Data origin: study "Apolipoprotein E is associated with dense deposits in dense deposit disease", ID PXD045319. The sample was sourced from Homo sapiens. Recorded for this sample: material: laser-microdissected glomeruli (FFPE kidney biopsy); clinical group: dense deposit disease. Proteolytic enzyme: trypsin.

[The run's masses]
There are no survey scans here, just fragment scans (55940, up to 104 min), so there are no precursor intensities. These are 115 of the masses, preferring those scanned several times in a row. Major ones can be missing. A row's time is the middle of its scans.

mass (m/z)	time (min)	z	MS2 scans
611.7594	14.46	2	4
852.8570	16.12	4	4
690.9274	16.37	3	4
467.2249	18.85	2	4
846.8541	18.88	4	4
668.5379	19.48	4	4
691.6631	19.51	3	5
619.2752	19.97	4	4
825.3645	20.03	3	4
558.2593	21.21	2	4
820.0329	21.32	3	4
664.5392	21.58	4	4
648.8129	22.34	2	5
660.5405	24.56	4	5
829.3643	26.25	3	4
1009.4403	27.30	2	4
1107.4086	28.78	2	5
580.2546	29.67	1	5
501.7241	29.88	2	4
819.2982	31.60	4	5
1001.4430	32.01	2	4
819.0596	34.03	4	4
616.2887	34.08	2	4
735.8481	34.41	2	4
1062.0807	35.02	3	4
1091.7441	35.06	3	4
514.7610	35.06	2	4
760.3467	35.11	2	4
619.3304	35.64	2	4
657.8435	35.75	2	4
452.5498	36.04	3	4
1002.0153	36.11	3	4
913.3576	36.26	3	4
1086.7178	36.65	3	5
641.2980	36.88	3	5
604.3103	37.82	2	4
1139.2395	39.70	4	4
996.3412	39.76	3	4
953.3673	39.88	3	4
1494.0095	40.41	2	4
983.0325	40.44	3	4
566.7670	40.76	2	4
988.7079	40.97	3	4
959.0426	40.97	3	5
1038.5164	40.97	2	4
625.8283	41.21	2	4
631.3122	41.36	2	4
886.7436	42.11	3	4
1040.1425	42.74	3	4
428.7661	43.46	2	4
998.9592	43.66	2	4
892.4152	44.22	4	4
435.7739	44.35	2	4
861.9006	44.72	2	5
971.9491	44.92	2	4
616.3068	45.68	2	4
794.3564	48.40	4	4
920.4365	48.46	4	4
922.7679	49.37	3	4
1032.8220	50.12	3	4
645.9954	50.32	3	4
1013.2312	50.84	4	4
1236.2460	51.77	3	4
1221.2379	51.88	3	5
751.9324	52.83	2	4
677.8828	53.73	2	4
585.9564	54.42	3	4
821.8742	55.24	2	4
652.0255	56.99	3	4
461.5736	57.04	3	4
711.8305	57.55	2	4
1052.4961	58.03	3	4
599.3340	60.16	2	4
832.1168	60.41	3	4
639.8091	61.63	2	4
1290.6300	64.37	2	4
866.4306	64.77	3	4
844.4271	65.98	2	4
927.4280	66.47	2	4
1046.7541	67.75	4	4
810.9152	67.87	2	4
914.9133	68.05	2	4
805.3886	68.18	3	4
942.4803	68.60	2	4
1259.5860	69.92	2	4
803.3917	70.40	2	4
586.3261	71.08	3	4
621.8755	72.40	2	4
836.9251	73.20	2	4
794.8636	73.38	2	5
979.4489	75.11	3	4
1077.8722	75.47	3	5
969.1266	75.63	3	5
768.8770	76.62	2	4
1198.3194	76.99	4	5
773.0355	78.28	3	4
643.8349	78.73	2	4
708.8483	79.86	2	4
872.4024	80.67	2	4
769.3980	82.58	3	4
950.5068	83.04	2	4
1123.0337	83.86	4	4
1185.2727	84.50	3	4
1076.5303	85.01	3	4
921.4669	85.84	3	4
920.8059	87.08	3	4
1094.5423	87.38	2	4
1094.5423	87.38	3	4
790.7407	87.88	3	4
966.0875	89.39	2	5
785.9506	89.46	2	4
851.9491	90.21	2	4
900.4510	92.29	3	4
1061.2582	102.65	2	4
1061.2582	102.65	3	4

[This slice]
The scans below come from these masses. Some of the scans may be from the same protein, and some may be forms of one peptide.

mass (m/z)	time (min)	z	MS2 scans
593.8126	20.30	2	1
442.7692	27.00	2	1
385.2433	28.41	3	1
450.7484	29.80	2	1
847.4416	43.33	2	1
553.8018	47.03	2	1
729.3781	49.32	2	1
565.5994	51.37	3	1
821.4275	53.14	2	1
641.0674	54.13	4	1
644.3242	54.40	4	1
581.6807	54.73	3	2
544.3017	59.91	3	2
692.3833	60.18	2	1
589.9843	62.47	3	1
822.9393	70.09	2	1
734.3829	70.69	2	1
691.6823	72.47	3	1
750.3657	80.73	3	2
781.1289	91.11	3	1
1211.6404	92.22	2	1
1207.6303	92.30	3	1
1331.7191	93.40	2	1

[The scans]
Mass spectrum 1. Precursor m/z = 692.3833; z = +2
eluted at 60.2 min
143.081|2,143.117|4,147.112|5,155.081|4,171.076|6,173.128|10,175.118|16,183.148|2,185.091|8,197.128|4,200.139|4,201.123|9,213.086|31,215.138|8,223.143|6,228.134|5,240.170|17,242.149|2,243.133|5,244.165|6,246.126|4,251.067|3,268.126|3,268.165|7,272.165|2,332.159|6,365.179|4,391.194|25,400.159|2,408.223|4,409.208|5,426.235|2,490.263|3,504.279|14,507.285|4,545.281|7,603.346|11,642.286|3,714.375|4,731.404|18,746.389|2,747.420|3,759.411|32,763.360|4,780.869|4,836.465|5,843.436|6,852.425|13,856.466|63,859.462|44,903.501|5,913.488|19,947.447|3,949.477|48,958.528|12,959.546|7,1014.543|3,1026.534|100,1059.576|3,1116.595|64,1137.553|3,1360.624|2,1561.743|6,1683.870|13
Ranking:
  [Delta:H(2)C(2)]-QLGTVQQVISER (strong, 90%)
Peak identities: 175.118 y1, 391.194 y3, 504.279 y4, 603.346 y5, 731.404 y6, 859.462 y7, 958.528 y8, 1059.576 y9, 1116.595 y10, 155.081 b1, 268.165 b2, 426.235 b4, 714.375 y6-NH3, 408.223 b4-H2O, 409.208 b4-NH3, 240.170 a2

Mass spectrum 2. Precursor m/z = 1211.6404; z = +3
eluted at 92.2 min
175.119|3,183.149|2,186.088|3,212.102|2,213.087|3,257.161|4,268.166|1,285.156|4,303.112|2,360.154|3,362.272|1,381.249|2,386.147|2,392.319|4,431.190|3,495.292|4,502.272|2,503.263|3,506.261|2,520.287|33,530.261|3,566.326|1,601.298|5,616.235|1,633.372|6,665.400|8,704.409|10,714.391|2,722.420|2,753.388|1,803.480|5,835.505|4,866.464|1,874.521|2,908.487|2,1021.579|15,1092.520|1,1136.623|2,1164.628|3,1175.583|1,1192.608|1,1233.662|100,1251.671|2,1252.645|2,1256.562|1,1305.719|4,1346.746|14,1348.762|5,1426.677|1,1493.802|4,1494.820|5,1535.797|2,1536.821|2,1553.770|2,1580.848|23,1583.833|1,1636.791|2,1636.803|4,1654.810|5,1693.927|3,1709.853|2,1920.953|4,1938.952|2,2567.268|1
Ranking: no reliable match

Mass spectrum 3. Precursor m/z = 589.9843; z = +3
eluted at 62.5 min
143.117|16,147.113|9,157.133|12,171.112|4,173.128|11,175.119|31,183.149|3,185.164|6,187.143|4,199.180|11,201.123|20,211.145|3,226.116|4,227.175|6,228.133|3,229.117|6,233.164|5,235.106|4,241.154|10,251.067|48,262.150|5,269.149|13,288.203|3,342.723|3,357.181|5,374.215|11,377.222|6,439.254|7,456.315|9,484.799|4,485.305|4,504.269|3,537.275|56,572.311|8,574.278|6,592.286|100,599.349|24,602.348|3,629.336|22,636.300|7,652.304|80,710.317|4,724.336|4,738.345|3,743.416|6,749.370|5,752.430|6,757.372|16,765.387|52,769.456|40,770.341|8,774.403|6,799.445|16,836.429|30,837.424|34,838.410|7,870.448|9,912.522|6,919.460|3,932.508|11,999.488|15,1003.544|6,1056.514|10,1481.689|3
Ranking:
  TGK[Methyl]ALNLGYALDYAQR (strong, 85%)
Peak identities: 175.119 y1, 374.215 y3, 537.275 y4, 652.304 y5, 765.387 y6, 836.429 y7, 999.488 y8, 1056.514 y9, 485.305 b5, 599.349 b6, 769.456 b8, 932.508 b9, 1003.544 b10, 357.181 y3-NH3, 752.430 b8-NH3, 143.117 int LG-CO, 171.112 int LG, 201.123 int LD-CO, 228.133 int LN, 229.117 int LD, 235.106 int YA

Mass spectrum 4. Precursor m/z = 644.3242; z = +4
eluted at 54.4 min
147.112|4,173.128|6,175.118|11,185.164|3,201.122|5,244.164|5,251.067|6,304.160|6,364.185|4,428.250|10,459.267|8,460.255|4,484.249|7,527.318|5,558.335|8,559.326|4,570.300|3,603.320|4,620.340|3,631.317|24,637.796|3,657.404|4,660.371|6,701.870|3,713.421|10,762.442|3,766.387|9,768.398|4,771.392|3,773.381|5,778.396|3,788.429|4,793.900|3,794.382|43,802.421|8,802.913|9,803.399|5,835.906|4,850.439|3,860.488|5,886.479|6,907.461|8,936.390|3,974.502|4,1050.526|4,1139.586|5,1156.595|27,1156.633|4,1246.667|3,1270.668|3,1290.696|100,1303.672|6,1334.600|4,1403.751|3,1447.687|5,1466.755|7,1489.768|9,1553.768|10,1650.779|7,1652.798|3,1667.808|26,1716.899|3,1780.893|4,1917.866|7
Ranking:
  TRPEFYLNSYM[Oxidation]NK[Methyl]QDVVNAVR (moderate, 75%)
  TRPEFYLNSYM[Oxidation]NKQD[Methyl]VVNAVR (very weak, 10%)
Peak identities, taking the likeliest candidate: 175.118 y1, 459.267 y4, 558.335 y5, 657.404 y6, 1156.633 y10, 1303.672 y11, 1466.755 y12, 1553.768 y13, 1667.808 y14, 1780.893 y15, 484.249 b4, 631.317 b5, 794.382 b6, 907.461 b7, 1917.866 b15, 1489.768 y13-CH4SO, 1650.779 y14-NH3, 1716.899 y15-CH4SO, 603.320 a5, 766.387 a6

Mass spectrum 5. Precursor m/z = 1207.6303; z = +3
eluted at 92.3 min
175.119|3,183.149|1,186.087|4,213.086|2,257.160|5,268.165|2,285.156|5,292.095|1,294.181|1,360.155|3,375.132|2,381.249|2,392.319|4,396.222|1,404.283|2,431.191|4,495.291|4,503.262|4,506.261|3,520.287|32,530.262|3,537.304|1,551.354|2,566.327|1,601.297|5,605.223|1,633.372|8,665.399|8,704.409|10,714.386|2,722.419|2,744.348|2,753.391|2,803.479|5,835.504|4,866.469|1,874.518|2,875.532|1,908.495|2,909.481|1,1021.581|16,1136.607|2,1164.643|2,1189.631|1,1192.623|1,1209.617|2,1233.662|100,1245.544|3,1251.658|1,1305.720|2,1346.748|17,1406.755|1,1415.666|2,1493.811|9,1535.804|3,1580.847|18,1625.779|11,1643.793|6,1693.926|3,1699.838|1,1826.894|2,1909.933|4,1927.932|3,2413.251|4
Ranking: unassigned

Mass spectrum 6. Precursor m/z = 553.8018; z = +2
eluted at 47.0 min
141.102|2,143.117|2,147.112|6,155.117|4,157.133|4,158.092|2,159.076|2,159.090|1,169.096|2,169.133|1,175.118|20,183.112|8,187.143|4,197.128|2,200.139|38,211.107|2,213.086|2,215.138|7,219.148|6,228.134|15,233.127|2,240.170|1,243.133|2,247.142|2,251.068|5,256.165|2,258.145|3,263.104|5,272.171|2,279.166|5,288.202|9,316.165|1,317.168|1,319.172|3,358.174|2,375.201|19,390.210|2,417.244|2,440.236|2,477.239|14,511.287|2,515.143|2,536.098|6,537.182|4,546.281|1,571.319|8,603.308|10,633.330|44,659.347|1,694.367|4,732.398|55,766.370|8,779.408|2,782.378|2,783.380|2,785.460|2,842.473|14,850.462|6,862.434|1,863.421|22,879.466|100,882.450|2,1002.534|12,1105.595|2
Ranking:
  NLFVK[Formyl]SAGSR (strong, 90%)
Peak identities: 175.118 y1, 319.172 y3, 390.210 y4, 477.239 y5, 633.330 y6, 317.168 y6²⁺, 732.398 y7, 879.466 y8, 440.236 y8²⁺, 228.134 b2, 375.201 b3, 158.092 y1-NH3, 862.434 y8-NH3, 211.107 b2-NH3, 358.174 b3-NH3, 200.139 a2, 159.076 int SA, 219.148 int FV-CO, 247.142 int FV, 256.165 int VK[Formyl]

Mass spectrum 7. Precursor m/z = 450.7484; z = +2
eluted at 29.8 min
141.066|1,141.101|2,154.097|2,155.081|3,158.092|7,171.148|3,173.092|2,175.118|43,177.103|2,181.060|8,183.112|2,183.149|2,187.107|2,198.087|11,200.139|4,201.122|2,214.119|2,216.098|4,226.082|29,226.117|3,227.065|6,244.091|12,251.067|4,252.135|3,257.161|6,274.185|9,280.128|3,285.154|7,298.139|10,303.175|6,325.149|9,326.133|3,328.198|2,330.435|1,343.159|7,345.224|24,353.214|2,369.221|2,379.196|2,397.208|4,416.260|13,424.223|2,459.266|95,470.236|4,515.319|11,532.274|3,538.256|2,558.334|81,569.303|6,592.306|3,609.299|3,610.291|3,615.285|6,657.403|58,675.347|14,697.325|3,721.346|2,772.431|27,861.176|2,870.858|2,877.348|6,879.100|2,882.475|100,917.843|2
Ranking:
  QDVVNAVR (very strong, 99%)
Peak identities: 175.118 y1, 274.185 y2, 345.224 y3, 459.266 y4, 558.334 y5, 657.403 y6, 772.431 y7, 244.091 b2, 343.159 b3, 158.092 y1-NH3, 257.161 y2-NH3, 328.198 y3-NH3, 226.082 b2-H2O, 227.065 b2-NH3, 325.149 b3-H2O, 326.133 b3-NH3, 538.256 b5-H2O, 609.299 b6-H2O, 216.098 a2, 214.119 int VN, 285.154 int VNA

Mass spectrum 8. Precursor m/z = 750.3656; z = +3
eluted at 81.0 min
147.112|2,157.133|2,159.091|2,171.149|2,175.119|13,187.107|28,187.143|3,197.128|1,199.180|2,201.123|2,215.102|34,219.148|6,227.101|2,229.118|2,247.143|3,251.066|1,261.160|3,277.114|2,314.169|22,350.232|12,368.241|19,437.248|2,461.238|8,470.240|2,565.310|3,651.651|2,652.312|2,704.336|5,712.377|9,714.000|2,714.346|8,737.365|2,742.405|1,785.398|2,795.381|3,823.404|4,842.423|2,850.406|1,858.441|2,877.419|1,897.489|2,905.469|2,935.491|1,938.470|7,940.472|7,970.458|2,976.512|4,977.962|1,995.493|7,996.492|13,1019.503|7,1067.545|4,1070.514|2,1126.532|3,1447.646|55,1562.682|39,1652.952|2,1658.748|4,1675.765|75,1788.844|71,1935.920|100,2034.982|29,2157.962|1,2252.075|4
Ranking: none found

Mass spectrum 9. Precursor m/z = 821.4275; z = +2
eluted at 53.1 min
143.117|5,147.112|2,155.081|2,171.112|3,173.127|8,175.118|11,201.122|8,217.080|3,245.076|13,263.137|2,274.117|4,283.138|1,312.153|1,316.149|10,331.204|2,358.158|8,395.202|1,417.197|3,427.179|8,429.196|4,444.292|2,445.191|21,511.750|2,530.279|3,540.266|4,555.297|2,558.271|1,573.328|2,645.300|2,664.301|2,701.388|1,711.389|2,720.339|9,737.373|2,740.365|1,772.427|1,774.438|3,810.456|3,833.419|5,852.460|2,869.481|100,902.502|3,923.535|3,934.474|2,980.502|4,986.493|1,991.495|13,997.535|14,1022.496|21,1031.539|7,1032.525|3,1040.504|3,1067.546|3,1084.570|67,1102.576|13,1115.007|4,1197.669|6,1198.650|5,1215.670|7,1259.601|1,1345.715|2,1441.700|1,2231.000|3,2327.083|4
Ranking:
  SLDEISQPAQELK[Formyl]R (strong, 90%)
Peak identities: 175.118 y1, 331.204 y2, 444.292 y3, 573.328 y4, 701.388 y5, 772.427 y6, 869.481 y7, 997.535 y8, 1084.570 y9, 1197.669 y10, 1441.700 y12, 201.122 b2, 316.149 b3, 445.191 b4, 558.271 b5, 645.300 b6, 852.460 y7-NH3, 980.502 y8-NH3, 1067.546 y9-NH3, 427.179 b4-H2O, 540.266 b5-H2O, 173.127 a2, 417.197 a4, 530.279 a5, 217.080 int DE-CO, 245.076 int DE, 358.158 int LDE

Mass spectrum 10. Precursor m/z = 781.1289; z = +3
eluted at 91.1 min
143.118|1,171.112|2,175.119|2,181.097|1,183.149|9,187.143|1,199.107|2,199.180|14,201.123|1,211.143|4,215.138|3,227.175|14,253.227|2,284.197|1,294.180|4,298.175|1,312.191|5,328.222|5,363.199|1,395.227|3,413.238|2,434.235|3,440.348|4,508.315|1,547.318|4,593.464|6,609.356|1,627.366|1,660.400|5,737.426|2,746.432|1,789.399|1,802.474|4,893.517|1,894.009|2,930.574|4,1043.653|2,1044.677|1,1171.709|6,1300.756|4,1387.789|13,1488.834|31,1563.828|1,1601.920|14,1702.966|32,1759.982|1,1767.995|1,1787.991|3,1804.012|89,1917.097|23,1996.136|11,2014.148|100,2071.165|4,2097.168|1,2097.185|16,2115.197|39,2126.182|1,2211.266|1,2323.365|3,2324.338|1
Ranking:
  LLTPITTLTSEQIQK[Methyl]LLASTR (strong, 90%)
Peak identities: 175.119 y1, 363.199 y3, 434.235 y4, 547.318 y5, 660.400 y6, 930.574 y8, 1043.653 y9, 1171.709 y10, 1300.756 y11, 1387.789 y12, 1488.834 y13, 1601.920 y14, 1702.966 y15, 1804.012 y16, 1917.097 y17, 2014.148 y18, 2115.197 y19, 227.175 b2, 328.222 b3, 1996.136 y18-H2O, 2097.185 y19-H2O, 2211.266 y20-NH3, 199.180 a2, 171.112 int TP-CO, 181.097 int TP-H2O, 183.149 int PI-CO, 187.143 int LT-CO, 199.107 int TP, 211.143 int PI, 215.138 int LT, 294.180 int LTP-H2O, 312.191 int LTP, 413.238 int TPIT, 627.366 int PITTLT

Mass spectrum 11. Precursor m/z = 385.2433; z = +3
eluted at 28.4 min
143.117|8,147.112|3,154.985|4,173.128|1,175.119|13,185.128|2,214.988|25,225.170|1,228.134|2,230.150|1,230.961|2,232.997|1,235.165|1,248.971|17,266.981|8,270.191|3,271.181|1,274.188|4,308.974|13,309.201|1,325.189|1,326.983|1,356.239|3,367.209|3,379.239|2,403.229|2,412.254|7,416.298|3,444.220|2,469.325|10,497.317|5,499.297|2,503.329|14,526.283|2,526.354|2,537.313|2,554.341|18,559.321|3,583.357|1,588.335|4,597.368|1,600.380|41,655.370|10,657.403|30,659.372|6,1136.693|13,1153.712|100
Ranking:
  RLNIGPSK[Methyl]VR (strong, 90%)
Peak identities: 175.119 y1, 274.188 y2, 416.298 y3, 503.329 y4, 600.380 y5, 657.403 y6, 270.191 b2, 497.317 b4, 554.341 b5, 583.357 y5-NH3, 367.209 b3-NH3, 537.313 b5-NH3, 356.239 a3, 469.325 a4, 379.239 precursor-H2O³⁺, 1153.712 precursor

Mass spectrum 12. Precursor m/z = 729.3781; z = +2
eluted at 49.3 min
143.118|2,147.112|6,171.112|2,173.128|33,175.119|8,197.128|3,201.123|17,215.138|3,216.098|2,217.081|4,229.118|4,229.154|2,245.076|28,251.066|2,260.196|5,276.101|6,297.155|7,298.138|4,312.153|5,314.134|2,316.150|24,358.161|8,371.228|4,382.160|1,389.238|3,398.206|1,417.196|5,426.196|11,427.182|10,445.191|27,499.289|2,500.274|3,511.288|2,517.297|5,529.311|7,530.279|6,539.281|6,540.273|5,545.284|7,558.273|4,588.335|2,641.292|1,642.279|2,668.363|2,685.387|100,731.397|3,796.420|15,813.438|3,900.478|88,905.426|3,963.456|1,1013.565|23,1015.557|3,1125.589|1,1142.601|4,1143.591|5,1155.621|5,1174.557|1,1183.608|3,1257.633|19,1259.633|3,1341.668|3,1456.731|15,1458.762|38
Compared with scan 9, this peptide measures about 184.10 Da lighter. The peaks in common include that scan's b2, b3, b4 and b5. Moved by the same mass: scan 9's y3 to 260.196 (y2 here), y4 to 389.238 (y3 here), y5 to 517.297 (y4 here), y6 to 588.335 (y5 here), y7 to 685.387 (y6 here).
Ranking:
  SLDEISQPAQELK (very strong, 99%)
Peak identities: 147.112 y1, 260.196 y2, 389.238 y3, 517.297 y4, 588.335 y5, 685.387 y6, 813.438 y7, 900.478 y8, 1013.565 y9, 1142.601 y10, 1257.633 y11, 201.123 b2, 316.150 b3, 445.191 b4, 558.273 b5, 371.228 y3-H2O, 499.289 y4-H2O, 500.274 y4-NH3, 668.363 y6-NH3, 796.420 y7-NH3, 298.138 b3-H2O, 427.182 b4-H2O, 173.128 a2, 417.196 a4, 530.279 a5, 216.098 int SQ, 217.081 int DE-CO, 229.118 int LD, 245.076 int DE, 297.155 int QPA, 358.161 int LDE, 426.196 int PAQE, 539.281 int PAQEL

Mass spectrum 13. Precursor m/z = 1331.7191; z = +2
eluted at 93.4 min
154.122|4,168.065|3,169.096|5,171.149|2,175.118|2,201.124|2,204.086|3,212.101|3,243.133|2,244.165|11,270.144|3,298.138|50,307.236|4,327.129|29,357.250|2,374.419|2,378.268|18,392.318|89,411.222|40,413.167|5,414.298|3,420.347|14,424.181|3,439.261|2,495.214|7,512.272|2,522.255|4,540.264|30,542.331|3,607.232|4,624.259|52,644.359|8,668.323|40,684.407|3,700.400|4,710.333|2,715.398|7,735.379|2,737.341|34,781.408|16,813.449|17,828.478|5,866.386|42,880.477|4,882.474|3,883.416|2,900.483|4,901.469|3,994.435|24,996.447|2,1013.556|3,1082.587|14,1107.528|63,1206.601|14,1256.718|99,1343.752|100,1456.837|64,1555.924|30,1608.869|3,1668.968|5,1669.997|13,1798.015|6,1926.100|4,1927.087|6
Ranking:
  [Delta:H(2)C(2)]-NADPAELEQIVLSPAFILAAESLPK (strong, 90%)
Peak identities: 244.165 y2, 357.250 y3, 644.359 y6, 715.398 y7, 828.478 y8, 1256.718 y12, 1343.752 y13, 1456.837 y14, 1668.968 y16, 1926.100 y18, 212.101 b2, 327.129 b3, 424.181 b4, 495.214 b5, 624.259 b6, 737.341 b7, 866.386 b8, 994.435 b9, 1107.528 b10, 1206.601 b11, 607.232 b6-NH3, 169.096 int PA, 201.124 int LS, 243.133 int EL, 298.138 int PAE, 411.222 int PAEL, 413.167 int DPAE, 540.264 int PAELE, 542.331 int PAFIL, 668.323 int PAELEQ, 1927.087 y18 M+1

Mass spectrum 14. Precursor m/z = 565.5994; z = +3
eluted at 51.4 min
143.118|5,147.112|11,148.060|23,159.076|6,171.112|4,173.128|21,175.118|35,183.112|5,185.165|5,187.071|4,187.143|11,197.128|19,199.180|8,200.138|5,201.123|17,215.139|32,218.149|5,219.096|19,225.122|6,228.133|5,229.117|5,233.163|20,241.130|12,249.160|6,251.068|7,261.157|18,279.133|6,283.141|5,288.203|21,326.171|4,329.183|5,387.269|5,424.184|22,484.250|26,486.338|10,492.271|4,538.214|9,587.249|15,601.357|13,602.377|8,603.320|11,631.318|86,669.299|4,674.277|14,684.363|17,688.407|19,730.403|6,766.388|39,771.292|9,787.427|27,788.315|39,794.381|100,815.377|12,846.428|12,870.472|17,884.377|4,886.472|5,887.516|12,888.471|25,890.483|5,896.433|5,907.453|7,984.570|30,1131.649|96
Ranking:
  TRPEFYLNSYM[Dioxidation]NK (strong, 90%)
Peak identities: 147.112 y1, 261.157 y2, 424.184 y3, 587.249 y4, 674.277 y5, 788.315 y6, 484.250 b4, 631.318 b5, 794.381 b6, 907.453 b7, 771.292 y6-NH3, 884.377 y7-NH3, 241.130 b2-NH3, 603.320 a5, 766.388 a6

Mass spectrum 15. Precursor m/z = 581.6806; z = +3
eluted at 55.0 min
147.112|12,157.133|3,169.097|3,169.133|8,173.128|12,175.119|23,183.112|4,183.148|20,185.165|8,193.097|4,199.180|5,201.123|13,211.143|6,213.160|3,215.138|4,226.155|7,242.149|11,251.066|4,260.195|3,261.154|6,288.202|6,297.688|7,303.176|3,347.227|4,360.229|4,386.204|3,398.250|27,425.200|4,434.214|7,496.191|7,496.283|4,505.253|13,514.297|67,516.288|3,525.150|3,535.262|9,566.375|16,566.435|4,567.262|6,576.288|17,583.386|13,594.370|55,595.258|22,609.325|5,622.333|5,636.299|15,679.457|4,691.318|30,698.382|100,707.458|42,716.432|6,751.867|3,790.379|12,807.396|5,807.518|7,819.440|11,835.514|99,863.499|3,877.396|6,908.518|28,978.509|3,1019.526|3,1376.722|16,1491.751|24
Ranking:
  RLQPVLQPLPSPGVGGK (very strong, 99%)
Peak identities: 147.112 y1, 261.154 y3, 514.297 y6, 698.382 y8, 908.518 y10, 398.250 b3, 594.370 b5, 297.688 b5²⁺, 707.458 b6, 835.514 b7, 566.375 a5, 679.457 a6, 807.518 a7, 183.148 int PL-CO, 185.165 int VL-CO, 211.143 int PL, 213.160 int VL, 242.149 int LQ

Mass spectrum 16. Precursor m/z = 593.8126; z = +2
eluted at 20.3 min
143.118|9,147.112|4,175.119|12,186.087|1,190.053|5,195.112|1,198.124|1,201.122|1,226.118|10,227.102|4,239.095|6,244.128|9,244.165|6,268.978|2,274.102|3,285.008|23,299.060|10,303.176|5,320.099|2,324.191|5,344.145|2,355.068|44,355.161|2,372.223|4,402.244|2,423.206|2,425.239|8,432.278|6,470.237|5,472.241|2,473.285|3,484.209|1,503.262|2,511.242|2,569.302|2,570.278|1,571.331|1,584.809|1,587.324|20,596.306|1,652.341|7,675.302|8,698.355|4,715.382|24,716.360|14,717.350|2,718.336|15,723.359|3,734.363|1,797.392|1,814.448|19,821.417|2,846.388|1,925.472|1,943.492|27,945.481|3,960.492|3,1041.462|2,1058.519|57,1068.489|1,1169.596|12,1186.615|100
Ranking:
  KDEVQNAVQR (very strong, 99%)
Peak identities: 175.119 y1, 303.176 y2, 402.244 y3, 473.285 y4, 587.324 y5, 715.382 y6, 814.448 y7, 943.492 y8, 1058.519 y9, 244.128 b2, 472.241 b4, 698.355 y6-NH3, 226.118 b2-H2O, 227.102 b2-NH3, 355.161 b3-H2O, 584.809 precursor-H2O²⁺, 1186.615 precursor, 344.145 int DEV

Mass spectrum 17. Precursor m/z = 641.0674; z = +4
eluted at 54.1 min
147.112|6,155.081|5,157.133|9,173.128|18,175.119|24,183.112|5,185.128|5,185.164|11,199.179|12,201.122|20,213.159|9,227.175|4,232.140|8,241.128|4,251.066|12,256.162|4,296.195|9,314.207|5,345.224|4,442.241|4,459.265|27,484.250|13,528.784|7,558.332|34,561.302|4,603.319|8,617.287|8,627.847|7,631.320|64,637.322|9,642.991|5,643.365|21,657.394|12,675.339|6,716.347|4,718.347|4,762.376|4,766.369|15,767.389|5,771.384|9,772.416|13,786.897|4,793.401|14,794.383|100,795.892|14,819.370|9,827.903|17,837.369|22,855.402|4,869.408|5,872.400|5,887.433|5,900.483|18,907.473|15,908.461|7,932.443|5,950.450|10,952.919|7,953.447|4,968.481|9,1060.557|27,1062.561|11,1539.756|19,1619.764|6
Ranking:
  TRPEFYLN[Deamidated]SYM[Oxidation]NKQDVVNAVR (weak, 50%)
  TRPEFYLNSYM[Oxidation]N[Deamidated]KQDVVNAVR (weak, 45%)
Peak identities, taking the likeliest candidate: 175.119 y1, 345.224 y3, 459.265 y4, 558.332 y5, 657.394 y6, 772.416 y7, 900.483 y8, 1539.756 y13, 827.903 y14²⁺, 484.250 b4, 631.320 b5, 794.383 b6, 907.473 b7, 952.919 b15²⁺, 442.241 y4-NH3, 718.347 y12-NH3²⁺, 795.892 y14-CH4SO²⁺, 819.370 y14-NH3²⁺, 241.128 b2-NH3, 603.319 a5

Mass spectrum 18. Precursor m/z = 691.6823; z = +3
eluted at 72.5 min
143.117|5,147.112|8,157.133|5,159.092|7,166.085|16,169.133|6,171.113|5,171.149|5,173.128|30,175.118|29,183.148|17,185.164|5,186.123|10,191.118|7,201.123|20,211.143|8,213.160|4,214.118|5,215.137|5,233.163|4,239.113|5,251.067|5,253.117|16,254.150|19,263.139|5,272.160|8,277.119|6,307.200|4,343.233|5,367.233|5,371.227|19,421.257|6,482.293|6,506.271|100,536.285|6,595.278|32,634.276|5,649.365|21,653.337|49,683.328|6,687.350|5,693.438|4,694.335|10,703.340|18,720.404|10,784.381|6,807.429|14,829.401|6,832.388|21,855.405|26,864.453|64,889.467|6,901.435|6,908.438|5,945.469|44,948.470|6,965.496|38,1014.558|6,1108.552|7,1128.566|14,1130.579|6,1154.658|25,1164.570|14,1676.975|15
Ranking:
  M[Dioxidation]KPLDGSALYTGSALDFVR (moderate, 75%)
Peak identities: 175.118 y1, 421.257 y3, 536.285 y4, 649.365 y5, 720.404 y6, 807.429 y7, 864.453 y8, 965.496 y9, 1128.566 y10, 832.388 b8, 945.469 b9, 1108.552 b10, 948.470 y9-NH3, 254.150 int SAL-H2O, 272.160 int SAL

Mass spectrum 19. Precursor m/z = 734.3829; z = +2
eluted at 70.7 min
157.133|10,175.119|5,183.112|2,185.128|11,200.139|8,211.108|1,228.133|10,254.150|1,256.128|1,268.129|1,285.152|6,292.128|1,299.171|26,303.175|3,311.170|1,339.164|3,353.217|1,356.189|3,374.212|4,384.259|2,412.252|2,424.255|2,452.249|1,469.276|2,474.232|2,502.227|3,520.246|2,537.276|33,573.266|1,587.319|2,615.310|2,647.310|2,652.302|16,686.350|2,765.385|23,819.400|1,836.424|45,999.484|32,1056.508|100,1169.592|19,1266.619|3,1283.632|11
Against scan 3, the neutral mass is about 300.18 Da lighter. The peaks in common include that scan's y1, y3, y4, y5, y6, y7, y8 and y9. Moved by the same mass: scan 3's b5 to 185.128 (b2 here), b6 to 299.171 (b3 here), b8 to 469.276 (b5 here).
Ranking:
  ALNLGYALDYAQR (very strong, 99%)
Peak identities: 175.119 y1, 303.175 y2, 374.212 y3, 537.276 y4, 652.302 y5, 765.385 y6, 836.424 y7, 999.484 y8, 1056.508 y9, 1169.592 y10, 1283.632 y11, 185.128 b2, 299.171 b3, 412.252 b4, 469.276 b5, 520.246 y4-NH3, 819.400 y7-NH3, 452.249 b5-NH3, 615.310 b6-NH3, 686.350 b7-NH3, 157.133 a2, 384.259 a4, 200.139 int LN-CO, 228.133 int LN, 285.152 int NLG, 292.128 int GYA

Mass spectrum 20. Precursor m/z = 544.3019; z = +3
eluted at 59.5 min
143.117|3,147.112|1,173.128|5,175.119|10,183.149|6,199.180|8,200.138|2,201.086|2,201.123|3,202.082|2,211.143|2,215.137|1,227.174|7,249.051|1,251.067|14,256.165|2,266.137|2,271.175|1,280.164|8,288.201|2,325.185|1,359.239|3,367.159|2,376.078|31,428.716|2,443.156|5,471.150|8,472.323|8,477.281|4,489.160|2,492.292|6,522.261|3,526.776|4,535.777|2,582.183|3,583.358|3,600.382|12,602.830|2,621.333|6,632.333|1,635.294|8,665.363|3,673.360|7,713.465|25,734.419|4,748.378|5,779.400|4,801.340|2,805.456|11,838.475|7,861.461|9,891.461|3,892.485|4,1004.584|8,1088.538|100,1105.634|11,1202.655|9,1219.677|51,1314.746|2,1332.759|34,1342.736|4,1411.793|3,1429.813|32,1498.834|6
Ranking:
  GGSPLNTGK[Methyl]ALEFVAR (strong, 90%)
Peak identities: 175.119 y1, 492.292 y4, 621.333 y5, 734.419 y6, 805.456 y7, 1004.584 y9, 1105.634 y10, 1219.677 y11, 1332.759 y12, 1429.813 y13, 202.082 b3, 1202.655 y11-NH3, 1314.746 y12-H2O, 1411.793 y13-H2O, 1498.834 y14-H2O, 271.175 int GK[Methyl]A, 325.185 int PLN

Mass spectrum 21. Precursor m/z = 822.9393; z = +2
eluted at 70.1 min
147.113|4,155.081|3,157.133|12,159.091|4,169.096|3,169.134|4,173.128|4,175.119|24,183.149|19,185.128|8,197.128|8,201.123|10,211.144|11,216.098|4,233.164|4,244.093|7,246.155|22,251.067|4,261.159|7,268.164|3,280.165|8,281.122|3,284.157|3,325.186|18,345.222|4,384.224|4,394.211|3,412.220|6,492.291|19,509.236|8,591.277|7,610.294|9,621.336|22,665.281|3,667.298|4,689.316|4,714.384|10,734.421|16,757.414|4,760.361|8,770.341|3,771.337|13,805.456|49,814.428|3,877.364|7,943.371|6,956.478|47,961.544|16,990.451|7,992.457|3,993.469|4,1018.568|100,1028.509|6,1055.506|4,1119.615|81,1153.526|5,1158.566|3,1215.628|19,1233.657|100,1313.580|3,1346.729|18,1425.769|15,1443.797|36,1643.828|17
Relative to scan 20, this peptide measures about 13.98 Da heavier. Recurring here: that scan's y1, y4, y5, y6 and y7. Shifted by that mass: that scan's y9 to 1018.568, y10 to 1119.615, y11 to 1233.657, y12 to 1346.729, y13 to 1443.797.
Ranking:
  GGSPLNTGK[Formyl]ALEFVAR (strong, 90%)
Peak identities: 175.119 y1, 246.155 y2, 345.222 y3, 492.291 y4, 621.336 y5, 734.421 y6, 805.456 y7, 961.544 y8, 1018.568 y9, 1119.615 y10, 1233.657 y11, 1346.729 y12, 1443.797 y13, 412.220 b5, 1425.769 y13-H2O, 281.122 b4-H2O, 394.211 b5-H2O, 509.236 b6-NH3, 667.298 b8-NH3, 384.224 a5, 814.428 precursor-NH3²⁺, 157.133 int AL-CO, 183.149 int PL-CO, 185.128 int AL, 211.144 int PL, 216.098 int NT, 325.186 int PLN

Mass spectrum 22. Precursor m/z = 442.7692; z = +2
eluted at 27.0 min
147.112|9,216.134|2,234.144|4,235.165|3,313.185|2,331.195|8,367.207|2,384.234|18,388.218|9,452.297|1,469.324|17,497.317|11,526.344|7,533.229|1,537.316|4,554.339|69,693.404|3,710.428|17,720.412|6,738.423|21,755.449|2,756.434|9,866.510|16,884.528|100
Compared with scan 11, the neutral mass is about 269.18 Da lighter. The peaks in common include scan 11's b4 and b5. Moved by the same mass: that scan's y3 to 147.112 (y1 here), y4 to 234.144 (y2 here), y5 to 331.195 (y3 here), y6 to 388.218 (y4 here).
Ranking:
  RLNIGPSK (very strong, 99%)
Peak identities: 147.112 y1, 234.144 y2, 331.195 y3, 388.218 y4, 384.234 b3, 497.317 b4, 554.339 b5, 738.423 b7, 216.134 y2-H2O, 313.185 y3-H2O, 367.207 b3-NH3, 537.316 b5-NH3, 720.412 b7-H2O, 469.324 a4, 526.344 a5, 710.428 a7, 884.528 precursor

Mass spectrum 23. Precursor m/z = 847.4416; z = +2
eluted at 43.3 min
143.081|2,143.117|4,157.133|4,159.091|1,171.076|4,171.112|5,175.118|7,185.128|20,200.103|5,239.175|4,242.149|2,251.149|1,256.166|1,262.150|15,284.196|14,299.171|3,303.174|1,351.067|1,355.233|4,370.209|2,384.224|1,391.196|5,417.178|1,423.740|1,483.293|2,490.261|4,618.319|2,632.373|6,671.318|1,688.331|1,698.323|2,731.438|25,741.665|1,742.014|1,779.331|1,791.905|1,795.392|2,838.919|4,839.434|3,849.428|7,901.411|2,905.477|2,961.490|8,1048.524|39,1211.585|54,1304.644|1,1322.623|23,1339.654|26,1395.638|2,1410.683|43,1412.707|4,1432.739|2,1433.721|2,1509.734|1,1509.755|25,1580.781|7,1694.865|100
Ranking:
  IAVAQYSDDVK[Methyl]VESR (strong, 90%)
Peak identities: 175.118 y1, 262.150 y2, 391.196 y3, 490.261 y4, 632.373 y5, 731.438 y6, 423.740 y7²⁺, 961.490 y8, 1048.524 y9, 1211.585 y10, 1339.654 y11, 1410.683 y12, 1509.755 y13, 1580.781 y14, 185.128 b2, 284.196 b3, 355.233 b4, 483.293 b5, 1432.739 b13, 1322.623 y11-NH3, 157.133 a2, 838.919 precursor-NH3²⁺, 143.117 int AV-CO, 171.112 int AV, 200.103 int AQ, 242.149 int AVA, 299.171 int VAQ, 370.209 int AVAQ

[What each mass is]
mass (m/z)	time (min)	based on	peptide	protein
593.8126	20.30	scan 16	KDEVQNAVQR	COL6A3
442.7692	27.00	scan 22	RLNIGPSK	COL6A3
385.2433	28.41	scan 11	RLNIGPSK[Methyl]VR	COL6A3
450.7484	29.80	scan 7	QDVVNAVR	COL6A3
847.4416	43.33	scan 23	IAVAQYSDDVK[Methyl]VESR	COL6A3
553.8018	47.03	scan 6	NLFVK[Formyl]SAGSR	COL6A3
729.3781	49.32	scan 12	SLDEISQPAQELK	COL6A3
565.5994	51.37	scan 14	TRPEFYLNSYM[Dioxidation]NK	COL6A3
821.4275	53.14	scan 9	SLDEISQPAQELK[Formyl]R	COL6A3
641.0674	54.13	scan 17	TRPEFYLN[Deamidated]SYM[Oxidation]NKQDVVNAVR (site uncertain)	COL6A3
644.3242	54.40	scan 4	TRPEFYLNSYM[Oxidation]NK[Methyl]QDVVNAVR (site uncertain)	COL6A3
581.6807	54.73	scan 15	RLQPVLQPLPSPGVGGK	COL6A3
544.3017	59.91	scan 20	GGSPLNTGK[Methyl]ALEFVAR	COL6A3
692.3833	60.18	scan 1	[Delta:H(2)C(2)]-QLGTVQQVISER	COL6A3
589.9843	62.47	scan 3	TGK[Methyl]ALNLGYALDYAQR	COL6A3
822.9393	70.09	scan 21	GGSPLNTGK[Formyl]ALEFVAR	COL6A3
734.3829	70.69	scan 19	ALNLGYALDYAQR	COL6A3
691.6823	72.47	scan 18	M[Dioxidation]KPLDGSALYTGSALDFVR (uncertain)	COL6A3, if the peptide is right
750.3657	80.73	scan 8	unknown	-
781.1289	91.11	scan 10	LLTPITTLTSEQIQK[Methyl]LLASTR	COL6A3
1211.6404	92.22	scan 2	unknown	-
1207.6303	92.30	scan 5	unknown	-
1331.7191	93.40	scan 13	[Delta:H(2)C(2)]-NADPAELEQIVLSPAFILAAESLPK	COL6A3

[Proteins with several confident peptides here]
- Scans 1, 3, 4, 6, 7, 9, 10, 11, 12, 13, 14, 15, 16, 17, 19, 20, 21, 22 and 23: 17 peptides of Collagen alpha-3(VI) chain (COL6A3, P12111). These scans cover residues 561-574, 875-889, 910-925, 977-1001, 1076-1096, 1193-1204, 1215-1231, 1292-1301, 1404-1424, 1465-1474 and 1510-1535 of its 3177 residues. Scan 18 may belong here too.